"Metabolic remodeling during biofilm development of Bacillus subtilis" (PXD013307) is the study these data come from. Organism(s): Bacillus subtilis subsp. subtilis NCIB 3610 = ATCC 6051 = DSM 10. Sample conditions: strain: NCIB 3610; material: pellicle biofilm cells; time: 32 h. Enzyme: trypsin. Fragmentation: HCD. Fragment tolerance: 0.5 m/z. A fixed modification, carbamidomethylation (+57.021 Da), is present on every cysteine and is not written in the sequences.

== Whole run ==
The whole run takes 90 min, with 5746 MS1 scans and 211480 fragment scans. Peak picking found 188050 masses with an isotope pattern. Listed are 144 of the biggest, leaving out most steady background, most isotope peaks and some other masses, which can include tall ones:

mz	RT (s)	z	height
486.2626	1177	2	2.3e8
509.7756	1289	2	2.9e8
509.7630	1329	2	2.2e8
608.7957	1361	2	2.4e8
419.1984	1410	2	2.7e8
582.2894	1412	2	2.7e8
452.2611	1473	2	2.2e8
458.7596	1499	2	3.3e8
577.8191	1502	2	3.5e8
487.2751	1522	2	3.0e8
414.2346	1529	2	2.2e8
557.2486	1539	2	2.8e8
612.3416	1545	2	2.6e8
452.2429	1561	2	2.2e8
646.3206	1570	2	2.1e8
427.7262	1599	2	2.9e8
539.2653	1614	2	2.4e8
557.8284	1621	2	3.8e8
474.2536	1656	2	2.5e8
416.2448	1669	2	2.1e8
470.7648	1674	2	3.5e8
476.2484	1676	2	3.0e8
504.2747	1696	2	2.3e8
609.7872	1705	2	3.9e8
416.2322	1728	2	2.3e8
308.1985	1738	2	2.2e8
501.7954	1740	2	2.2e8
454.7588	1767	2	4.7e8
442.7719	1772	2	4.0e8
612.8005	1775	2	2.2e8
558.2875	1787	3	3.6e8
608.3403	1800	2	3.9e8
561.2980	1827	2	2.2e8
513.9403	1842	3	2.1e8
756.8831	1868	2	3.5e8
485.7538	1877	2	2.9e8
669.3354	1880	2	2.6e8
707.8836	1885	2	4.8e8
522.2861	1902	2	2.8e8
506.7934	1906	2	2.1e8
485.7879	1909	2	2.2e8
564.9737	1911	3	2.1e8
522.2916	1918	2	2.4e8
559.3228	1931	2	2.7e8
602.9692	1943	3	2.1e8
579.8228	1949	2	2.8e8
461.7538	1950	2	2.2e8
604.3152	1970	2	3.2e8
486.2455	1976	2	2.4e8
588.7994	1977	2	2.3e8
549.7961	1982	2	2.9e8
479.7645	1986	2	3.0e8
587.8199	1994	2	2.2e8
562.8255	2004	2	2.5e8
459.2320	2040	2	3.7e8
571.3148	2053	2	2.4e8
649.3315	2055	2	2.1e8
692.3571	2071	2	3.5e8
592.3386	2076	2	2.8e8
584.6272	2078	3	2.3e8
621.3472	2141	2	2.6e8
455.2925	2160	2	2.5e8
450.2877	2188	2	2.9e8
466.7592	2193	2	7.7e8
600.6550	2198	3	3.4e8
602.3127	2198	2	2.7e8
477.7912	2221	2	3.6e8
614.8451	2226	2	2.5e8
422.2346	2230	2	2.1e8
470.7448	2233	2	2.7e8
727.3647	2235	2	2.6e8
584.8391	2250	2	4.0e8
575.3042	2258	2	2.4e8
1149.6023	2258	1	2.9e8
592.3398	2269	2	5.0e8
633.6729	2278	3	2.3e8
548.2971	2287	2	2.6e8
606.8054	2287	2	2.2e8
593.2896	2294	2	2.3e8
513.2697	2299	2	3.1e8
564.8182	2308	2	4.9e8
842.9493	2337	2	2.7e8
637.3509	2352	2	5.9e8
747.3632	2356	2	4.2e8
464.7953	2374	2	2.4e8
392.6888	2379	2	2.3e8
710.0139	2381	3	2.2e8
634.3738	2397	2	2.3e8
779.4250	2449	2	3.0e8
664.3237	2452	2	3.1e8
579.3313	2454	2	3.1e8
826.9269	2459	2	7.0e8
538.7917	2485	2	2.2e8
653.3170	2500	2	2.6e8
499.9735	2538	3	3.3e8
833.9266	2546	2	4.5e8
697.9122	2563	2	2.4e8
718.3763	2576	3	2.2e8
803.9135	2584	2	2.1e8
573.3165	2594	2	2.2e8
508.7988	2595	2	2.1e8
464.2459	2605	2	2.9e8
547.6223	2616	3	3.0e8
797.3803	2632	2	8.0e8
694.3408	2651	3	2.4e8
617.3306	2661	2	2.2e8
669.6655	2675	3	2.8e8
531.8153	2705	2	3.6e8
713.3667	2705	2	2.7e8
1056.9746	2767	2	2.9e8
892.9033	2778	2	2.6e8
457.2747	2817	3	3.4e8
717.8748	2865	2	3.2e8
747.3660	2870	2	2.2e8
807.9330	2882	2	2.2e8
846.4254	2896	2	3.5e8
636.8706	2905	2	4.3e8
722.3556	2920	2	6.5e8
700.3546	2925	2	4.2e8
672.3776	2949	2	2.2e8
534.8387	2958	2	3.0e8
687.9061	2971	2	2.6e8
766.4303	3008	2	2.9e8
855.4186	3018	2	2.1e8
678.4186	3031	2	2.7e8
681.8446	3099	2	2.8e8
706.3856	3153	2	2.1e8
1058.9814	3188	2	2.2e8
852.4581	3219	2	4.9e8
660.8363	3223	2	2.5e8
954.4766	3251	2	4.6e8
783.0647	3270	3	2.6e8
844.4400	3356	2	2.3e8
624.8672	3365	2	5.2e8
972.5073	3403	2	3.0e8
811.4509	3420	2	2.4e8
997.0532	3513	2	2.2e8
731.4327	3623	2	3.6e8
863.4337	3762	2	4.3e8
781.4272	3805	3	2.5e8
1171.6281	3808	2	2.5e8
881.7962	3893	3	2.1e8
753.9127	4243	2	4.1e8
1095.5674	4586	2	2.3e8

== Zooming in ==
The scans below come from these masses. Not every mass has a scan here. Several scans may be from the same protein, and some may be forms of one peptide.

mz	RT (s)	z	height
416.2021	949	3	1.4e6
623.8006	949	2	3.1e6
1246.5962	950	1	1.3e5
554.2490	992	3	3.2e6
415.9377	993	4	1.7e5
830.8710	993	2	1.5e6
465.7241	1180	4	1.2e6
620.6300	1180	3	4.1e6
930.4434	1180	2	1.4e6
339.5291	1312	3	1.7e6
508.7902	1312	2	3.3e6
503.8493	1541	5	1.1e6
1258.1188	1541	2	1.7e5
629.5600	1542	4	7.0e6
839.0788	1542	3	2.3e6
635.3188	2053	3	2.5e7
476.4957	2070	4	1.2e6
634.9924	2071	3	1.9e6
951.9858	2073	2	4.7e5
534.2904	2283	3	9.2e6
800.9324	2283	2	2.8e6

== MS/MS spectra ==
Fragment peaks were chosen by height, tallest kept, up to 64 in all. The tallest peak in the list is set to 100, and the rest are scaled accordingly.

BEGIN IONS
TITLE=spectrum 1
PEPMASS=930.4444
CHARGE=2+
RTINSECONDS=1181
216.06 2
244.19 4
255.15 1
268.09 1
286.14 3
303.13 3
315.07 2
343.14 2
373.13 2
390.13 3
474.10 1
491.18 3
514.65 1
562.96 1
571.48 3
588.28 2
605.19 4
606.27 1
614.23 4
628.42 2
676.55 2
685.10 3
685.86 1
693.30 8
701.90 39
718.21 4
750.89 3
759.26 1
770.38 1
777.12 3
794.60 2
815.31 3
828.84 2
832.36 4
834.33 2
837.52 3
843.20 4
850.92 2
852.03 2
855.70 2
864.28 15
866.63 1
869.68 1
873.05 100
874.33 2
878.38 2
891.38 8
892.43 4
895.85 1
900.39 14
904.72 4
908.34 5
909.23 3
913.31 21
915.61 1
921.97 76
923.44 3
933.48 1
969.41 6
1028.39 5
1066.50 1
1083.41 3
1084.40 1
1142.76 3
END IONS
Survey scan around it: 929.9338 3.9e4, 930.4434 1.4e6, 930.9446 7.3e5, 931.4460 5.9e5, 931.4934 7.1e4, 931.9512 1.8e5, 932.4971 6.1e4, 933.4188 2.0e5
Proposed peptides:
- DAGVDRYNHNLNTSQR (high, 99%)
Fragment ions:
286.14: y2-NH3
303.13: y2
373.13: y3-NH3
390.13: y3
491.18: y4
588.28: y5-NH3
605.19: y5
606.27: y5 M+1
614.23: b6
701.90: y11++
718.21: y6
815.31: y7-NH3
832.36: y7
837.52: y14++
864.28: y15-H2O++ or y15-NH3++
873.05: y15++
874.33: b8-NH3
891.38: b8
892.43: b8 M+1
969.41: y8
1028.39: b9
1083.41: y9
1084.40: y9 M+1

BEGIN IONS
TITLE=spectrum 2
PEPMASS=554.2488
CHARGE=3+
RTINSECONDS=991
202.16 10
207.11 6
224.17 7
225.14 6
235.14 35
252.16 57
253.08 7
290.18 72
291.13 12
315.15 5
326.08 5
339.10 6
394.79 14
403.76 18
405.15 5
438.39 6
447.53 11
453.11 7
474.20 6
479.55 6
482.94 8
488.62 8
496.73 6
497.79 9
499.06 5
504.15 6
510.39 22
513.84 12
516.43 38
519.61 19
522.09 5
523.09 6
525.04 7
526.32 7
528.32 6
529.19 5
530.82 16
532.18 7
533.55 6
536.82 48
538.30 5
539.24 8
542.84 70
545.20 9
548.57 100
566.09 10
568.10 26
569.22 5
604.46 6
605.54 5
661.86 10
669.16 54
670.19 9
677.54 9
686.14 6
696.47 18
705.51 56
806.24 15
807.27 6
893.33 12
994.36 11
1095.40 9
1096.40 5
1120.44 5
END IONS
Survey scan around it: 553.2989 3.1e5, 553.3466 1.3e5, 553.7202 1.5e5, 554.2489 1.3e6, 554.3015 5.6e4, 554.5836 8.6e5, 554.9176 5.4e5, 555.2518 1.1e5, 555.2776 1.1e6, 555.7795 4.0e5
Proposed peptides:
- NHSNITTSHTYDDR (high, 99%)
Fragment ions:
224.17: a2
252.16: b2
290.18: y2
339.10: b3
403.76: y6++ or y10+++
405.15: y3
447.53: y7++
453.11: b4
496.73: b9++
497.79: y8++
516.43: y13+++
566.09: b5
568.10: y4
569.22: y4 M+1
661.86: y11++
669.16: y5
670.19: y5 M+1
686.14: b12++
696.47: y12-H2O++
705.51: y12++
806.24: y6
807.27: y6 M+1
893.33: y7
994.36: y8
1095.40: y9
1096.40: y9 M+1

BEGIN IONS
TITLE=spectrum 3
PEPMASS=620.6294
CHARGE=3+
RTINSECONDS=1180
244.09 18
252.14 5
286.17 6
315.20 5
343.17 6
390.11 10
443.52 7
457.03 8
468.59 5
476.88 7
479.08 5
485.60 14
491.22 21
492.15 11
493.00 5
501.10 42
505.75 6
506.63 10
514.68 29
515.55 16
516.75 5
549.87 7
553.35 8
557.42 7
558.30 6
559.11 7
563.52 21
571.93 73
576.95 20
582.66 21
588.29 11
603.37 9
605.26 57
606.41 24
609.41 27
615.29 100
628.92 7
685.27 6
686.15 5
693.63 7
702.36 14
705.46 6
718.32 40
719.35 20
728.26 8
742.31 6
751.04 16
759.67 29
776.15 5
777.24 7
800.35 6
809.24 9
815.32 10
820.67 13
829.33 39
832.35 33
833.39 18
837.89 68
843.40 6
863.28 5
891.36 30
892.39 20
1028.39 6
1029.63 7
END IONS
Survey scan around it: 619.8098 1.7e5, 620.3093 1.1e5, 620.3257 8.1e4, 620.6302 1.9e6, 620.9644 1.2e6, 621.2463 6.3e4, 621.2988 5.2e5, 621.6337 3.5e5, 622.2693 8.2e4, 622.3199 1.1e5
The same neutral mass as scan 1, in a different charge state and at about the same time. Shared peaks include scan 1's b8, b9, y3, y4, y5, y6, y7 and y14++.
Proposed peptides:
- DAGVDRYNHNLNTSQR (high, 99%)
Fragment ions:
244.09: b3
286.17: y2-NH3
343.17: b4
390.11: y3
491.22: y4
514.68: b9++
571.93: b10++
588.29: y5-NH3
605.26: y5
606.41: y5 M+1
685.27: b12++
718.32: y6
719.35: y6 M+1
759.67: y12++
777.24: b7
809.24: y13++
815.32: y7-NH3
832.35: y7
833.39: y7 M+1
837.89: y14++
843.40: b15++
891.36: b8
892.39: b8 M+1
1028.39: b9

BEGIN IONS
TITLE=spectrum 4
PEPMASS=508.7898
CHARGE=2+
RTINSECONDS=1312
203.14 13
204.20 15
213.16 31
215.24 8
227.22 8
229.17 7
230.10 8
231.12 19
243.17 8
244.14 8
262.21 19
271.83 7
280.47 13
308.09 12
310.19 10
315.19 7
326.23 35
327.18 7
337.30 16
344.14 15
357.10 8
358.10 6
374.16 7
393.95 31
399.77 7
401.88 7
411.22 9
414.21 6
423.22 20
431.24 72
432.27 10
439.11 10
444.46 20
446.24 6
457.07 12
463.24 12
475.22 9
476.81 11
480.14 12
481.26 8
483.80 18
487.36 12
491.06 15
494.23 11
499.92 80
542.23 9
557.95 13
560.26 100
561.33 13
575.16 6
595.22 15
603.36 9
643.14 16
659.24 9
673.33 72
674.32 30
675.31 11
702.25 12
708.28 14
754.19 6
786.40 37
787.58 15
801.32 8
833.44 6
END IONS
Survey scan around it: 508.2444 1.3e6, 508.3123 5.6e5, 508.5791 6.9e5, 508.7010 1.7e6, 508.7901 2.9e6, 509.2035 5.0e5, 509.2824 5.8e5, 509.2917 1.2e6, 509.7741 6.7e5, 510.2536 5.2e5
Proposed peptides:
- ETLLEGAKR (high, 99%)
Fragment ions:
203.14: a2
231.12: b2
337.30: y6++
344.14: b3
374.16: y3
393.95: y7++
414.21: y4-NH3
431.24: y4
432.27: y4 M+1
444.46: y8++
499.92: prec-H2O++
542.23: y5-H2O
560.26: y5
561.33: y5 M+1
673.33: y6
674.32: y6 M+1
786.40: y7
787.58: y7 M+1

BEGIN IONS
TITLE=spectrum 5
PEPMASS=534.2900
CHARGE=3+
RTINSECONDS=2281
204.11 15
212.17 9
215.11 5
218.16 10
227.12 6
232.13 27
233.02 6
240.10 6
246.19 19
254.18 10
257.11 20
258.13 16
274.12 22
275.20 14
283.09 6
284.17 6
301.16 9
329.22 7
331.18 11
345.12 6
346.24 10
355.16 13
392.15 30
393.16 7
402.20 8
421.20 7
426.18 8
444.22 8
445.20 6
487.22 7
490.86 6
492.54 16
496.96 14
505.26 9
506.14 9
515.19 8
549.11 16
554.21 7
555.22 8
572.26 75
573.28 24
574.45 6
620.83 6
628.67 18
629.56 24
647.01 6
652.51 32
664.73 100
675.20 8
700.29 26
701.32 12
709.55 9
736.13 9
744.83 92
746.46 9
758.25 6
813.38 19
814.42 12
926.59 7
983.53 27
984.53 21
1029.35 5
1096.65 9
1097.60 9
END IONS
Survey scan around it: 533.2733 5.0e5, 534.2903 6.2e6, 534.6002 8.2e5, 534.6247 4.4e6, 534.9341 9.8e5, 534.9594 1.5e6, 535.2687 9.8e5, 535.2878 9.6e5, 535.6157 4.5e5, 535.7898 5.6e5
Proposed peptides:
- ICACLGLLKPEQAK (high, 99%)
Fragment ions:
218.16: y2
274.12: b2
345.12: b3
346.24: y3
487.22: b4-H2O
492.54: y9++
505.26: b4
515.19: b9++
549.11: y10++
554.21: y5-H2O
572.26: y5
573.28: y5 M+1
628.67: y11++ or b11++
664.73: y12++
675.20: b6
700.29: y6
701.32: y6 M+1
744.83: y13++
813.38: y7
814.42: y7 M+1
926.59: y8
983.53: y9
984.53: y9 M+1
1096.65: y10

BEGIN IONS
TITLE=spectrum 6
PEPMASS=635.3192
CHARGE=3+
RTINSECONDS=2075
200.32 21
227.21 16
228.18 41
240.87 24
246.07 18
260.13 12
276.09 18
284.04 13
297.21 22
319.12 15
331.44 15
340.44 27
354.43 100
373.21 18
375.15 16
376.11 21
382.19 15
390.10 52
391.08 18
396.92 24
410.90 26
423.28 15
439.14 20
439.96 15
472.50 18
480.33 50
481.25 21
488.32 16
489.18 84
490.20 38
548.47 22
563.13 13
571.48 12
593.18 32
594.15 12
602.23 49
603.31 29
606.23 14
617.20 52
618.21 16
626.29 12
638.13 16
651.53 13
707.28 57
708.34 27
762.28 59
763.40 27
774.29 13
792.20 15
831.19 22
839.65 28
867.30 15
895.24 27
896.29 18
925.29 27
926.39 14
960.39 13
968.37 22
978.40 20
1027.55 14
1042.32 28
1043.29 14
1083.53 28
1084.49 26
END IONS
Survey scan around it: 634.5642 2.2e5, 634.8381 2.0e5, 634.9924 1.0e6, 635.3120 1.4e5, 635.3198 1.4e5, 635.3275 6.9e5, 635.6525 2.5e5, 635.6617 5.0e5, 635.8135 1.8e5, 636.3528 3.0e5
Proposed peptides:
- RAHDLN(deam)IGTYCIVASGR (medium, 65%)
- anything else (very low, 35%)
Fragment ions:
228.18: b2
297.21: b5++
319.12: y3
354.43: b6++
390.10: y4
391.08: y4 M+1
480.33: b4
481.25: b4 M+1
489.18: y5
593.18: b5
594.15: b5 M+1
602.23: y6
762.28: y7
763.40: y7 M+1
925.29: y8
926.39: y8 M+1
1083.53: y10

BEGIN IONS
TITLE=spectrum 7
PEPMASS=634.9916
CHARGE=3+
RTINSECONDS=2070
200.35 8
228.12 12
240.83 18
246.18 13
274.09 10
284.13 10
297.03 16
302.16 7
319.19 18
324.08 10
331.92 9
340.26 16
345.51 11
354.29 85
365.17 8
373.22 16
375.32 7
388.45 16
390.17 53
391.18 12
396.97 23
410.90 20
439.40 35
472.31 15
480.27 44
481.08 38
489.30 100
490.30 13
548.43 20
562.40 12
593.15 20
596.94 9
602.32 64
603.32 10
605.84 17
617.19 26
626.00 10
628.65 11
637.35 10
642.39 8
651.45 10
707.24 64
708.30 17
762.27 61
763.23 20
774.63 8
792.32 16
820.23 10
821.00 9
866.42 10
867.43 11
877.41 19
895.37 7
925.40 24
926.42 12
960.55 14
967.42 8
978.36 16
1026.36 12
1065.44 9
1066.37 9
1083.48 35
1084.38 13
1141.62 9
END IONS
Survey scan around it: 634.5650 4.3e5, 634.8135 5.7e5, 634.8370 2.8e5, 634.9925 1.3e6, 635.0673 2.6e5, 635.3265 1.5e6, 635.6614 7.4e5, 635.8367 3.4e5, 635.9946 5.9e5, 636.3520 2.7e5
Proposed peptides:
- RAHDLNIGTYCIVASGR (high, 99%)
Fragment ions:
200.35: a2
228.12: b2
240.83: b4++
297.03: b5++
319.19: y3
354.29: b6++
365.17: b3
375.32: b10-H2O+++
390.17: y4
391.18: y4 M+1
410.90: b7++
439.40: b8++
480.27: b4
489.30: y5
490.30: y5 M+1
562.40: b10-H2O++
593.15: b5
602.32: y6
603.32: y6 M+1
642.39: b11-H2O++
651.45: b11++
707.24: b6
708.30: b6 M+1
762.27: y7
763.23: y7 M+1
820.23: b7
877.41: b8
925.40: y8
926.42: y8 M+1
978.36: b9
1026.36: y9
1083.48: y10
1084.38: y10 M+1
1141.62: b10

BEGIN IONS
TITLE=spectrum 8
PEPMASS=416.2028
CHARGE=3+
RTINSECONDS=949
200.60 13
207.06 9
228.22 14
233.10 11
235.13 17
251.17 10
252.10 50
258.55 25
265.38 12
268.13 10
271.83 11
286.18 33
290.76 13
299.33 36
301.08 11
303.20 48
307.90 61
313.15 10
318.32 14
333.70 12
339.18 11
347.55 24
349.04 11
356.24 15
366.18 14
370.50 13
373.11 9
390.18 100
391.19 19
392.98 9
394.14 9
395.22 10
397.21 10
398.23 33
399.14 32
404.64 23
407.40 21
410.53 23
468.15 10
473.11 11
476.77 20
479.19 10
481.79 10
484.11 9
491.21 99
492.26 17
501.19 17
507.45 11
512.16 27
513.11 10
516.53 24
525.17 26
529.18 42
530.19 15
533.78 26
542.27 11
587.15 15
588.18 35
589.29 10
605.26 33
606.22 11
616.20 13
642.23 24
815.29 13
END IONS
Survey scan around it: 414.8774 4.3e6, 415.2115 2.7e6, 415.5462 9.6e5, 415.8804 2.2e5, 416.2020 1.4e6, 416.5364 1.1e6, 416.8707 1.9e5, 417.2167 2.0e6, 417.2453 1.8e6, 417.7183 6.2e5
Relative to scan 3, the neutral mass is about 613.28 Da lighter. Shared peaks include scan 3's y3, y4 and y5.
Proposed peptides:
- YNHNLNTSQR (high, 99%)
Fragment ions:
303.20: y2 or y5++
373.11: y3-NH3
390.18: y3
391.19: y3 M+1
491.21: y4
492.26: y4 M+1
501.19: a4
512.16: b4-NH3
513.11: b4-NH3 M+1
529.18: b4
530.19: b4 M+1
542.27: y9++
605.26: y5
606.22: y5 M+1
642.23: b5

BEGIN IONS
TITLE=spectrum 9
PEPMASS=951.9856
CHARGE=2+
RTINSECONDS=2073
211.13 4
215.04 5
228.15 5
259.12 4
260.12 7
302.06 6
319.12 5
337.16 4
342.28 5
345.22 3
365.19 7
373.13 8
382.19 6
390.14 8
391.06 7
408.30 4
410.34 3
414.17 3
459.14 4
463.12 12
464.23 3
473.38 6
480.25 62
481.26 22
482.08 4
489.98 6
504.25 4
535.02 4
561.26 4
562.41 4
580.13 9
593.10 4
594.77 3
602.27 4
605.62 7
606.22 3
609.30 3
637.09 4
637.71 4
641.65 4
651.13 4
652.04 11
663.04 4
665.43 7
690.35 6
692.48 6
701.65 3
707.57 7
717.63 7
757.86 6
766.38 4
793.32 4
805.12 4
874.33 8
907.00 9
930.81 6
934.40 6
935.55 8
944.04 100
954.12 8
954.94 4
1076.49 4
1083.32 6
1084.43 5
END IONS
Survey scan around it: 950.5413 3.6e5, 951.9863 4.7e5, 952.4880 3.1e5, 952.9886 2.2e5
The same neutral mass as scan 7, at another charge and at about the same time. Recurring here: scan 7's b2, b3, b4, y3, y4 and y6.
Proposed peptides:
- RAHDLNIGTYCIVASGR (high, 99%)
Fragment ions:
211.13: b2-NH3
228.15: b2
319.12: y3
337.16: a3
365.19: b3
390.14: y4
463.12: b4-NH3
464.23: b4-NH3 M+1
480.25: b4
481.26: b4 M+1
602.27: y6
690.35: b6-NH3

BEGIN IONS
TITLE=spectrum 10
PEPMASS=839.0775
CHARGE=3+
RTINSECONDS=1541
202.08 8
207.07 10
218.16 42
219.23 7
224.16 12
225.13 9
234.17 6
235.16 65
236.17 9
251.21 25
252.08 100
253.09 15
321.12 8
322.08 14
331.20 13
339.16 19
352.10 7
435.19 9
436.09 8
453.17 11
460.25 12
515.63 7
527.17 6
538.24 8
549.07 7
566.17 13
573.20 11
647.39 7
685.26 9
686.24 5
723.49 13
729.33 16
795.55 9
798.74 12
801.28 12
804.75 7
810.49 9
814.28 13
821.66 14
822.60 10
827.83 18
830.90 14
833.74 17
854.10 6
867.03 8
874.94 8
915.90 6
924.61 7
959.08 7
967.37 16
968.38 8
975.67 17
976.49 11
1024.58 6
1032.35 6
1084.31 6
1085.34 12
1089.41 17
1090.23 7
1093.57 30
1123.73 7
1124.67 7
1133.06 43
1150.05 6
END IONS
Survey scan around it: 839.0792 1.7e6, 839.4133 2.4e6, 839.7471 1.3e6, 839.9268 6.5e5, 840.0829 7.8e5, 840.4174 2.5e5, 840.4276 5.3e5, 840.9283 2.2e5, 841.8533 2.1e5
Relative to scan 2, this peptide measures about 854.49 Da heavier. Shared peaks include that scan's b2, b3, b4 and b5. Shifted by that mass, divided by the ion's charge: scan 2's y11++ to 1089.41 (y19++ here), y12++ to 1133.06 (y20++ here), y13+++ to 801.28 (y21+++ here).
Proposed peptides:
- NHSNITTSHTYDDRVNTVEIAK (high, 99%)
Fragment ions:
218.16: y2
224.16: a2
234.17: b2-H2O
235.16: b2-NH3
252.08: b2
321.12: b3-H2O
322.08: b3-NH3
331.20: y3
339.16: b3
435.19: b4-H2O
453.17: b4
460.25: y4
538.24: a5 or b10-H2O++
566.17: b5
801.28: y21+++
830.90: y14++
915.90: y16-H2O++
975.67: y17++
1089.41: y19++
1123.73: y20-H2O++
1133.06: y20++

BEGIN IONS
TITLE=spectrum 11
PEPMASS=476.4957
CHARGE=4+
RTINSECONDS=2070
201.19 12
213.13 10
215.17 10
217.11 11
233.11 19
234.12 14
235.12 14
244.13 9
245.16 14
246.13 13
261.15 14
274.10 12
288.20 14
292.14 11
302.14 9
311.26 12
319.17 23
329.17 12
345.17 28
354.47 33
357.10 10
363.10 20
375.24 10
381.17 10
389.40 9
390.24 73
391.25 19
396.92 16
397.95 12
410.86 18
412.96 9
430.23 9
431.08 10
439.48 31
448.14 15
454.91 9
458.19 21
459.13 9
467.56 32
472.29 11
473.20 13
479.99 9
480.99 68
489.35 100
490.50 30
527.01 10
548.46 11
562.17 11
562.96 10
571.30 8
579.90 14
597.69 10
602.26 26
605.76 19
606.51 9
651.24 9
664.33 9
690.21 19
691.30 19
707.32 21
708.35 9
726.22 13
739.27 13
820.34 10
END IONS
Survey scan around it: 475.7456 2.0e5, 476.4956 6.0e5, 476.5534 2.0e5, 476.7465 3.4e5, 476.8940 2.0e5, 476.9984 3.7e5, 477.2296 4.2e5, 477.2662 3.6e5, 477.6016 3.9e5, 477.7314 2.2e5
The same neutral mass as scan 7, at another charge and at about the same time. Recurring here: that scan's b6, b6++, b7++, b8++, b11++, y3, y4 and y5.
Proposed peptides:
- RAHDLNIGTYCIVASGR (high, 99%)
Fragment ions:
302.14: y3-NH3 or y6++
319.17: y3
354.47: b6++
390.24: y4
391.25: y4 M+1
410.86: b7++
439.48: b8++
480.99: b9-H2O++
489.35: y5
490.50: y5 M+1
571.30: b10++
651.24: b11++
707.32: b6
708.35: b6 M+1

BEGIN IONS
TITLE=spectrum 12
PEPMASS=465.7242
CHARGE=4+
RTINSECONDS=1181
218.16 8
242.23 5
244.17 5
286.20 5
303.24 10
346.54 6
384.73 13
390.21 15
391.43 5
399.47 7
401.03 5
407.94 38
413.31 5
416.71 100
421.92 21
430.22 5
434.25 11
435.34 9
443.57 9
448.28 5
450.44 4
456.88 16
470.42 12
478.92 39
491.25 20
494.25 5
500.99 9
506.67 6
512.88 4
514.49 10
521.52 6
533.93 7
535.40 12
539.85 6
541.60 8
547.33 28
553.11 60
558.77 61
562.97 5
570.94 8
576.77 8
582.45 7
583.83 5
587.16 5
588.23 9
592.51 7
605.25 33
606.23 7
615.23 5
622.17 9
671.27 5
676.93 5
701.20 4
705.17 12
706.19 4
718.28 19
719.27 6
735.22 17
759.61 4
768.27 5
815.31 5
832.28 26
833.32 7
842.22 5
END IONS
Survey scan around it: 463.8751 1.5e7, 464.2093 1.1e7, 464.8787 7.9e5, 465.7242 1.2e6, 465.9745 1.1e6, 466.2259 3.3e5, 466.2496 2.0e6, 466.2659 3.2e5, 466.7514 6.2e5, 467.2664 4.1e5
Same neutral mass as scan 3, in a different charge state and at about the same time. Recurring here: scan 3's b3, y3, y4, y5, y6 and y7.
Proposed peptides:
- DAGVDRYNHNLNTSQR (high, 99%)
Fragment ions:
244.17: b3
303.24: y2
390.21: y3
491.25: y4
558.77: y14+++
588.23: y5-NH3
605.25: y5
606.23: y5 M+1
718.28: y6
719.27: y6 M+1
832.28: y7
833.32: y7 M+1

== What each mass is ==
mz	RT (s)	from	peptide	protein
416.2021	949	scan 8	YNHNLNTSQR	bioB
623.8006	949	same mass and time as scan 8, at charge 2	YNHNLNTSQR	bioB
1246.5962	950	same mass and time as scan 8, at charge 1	YNHNLNTSQR	bioB
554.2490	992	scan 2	NHSNITTSHTYDDR	bioB
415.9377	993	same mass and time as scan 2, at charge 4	NHSNITTSHTYDDR	bioB
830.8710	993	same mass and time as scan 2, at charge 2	NHSNITTSHTYDDR	bioB
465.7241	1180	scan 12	DAGVDRYNHNLNTSQR	bioB
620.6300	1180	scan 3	DAGVDRYNHNLNTSQR	bioB
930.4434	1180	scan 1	DAGVDRYNHNLNTSQR	bioB
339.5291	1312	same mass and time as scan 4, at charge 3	ETLLEGAKR	bioB
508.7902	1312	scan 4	ETLLEGAKR	bioB
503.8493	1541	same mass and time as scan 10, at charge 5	NHSNITTSHTYDDRVNTVEIAK	bioB
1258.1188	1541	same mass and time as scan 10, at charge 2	NHSNITTSHTYDDRVNTVEIAK	bioB
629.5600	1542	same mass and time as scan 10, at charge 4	NHSNITTSHTYDDRVNTVEIAK	bioB
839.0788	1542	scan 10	NHSNITTSHTYDDRVNTVEIAK	bioB
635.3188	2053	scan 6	RAHDLN(deam)IGTYCIVASGR (uncertain)	bioB, if the peptide is right
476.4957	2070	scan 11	RAHDLNIGTYCIVASGR	bioB
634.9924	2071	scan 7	RAHDLNIGTYCIVASGR	bioB
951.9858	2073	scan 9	RAHDLNIGTYCIVASGR	bioB
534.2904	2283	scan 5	ICACLGLLKPEQAK	bioB
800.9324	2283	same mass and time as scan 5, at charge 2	ICACLGLLKPEQAK	bioB

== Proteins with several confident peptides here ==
- Scans 1, 2, 3, 4, 5, 7, 8, 9, 10, 11 and 12: 7 peptides of Biotin synthase (bioB, P53557). These scans cover residues 91-115, 140-153 and 157-194 of its 335 residues. Scan 6 may belong here too.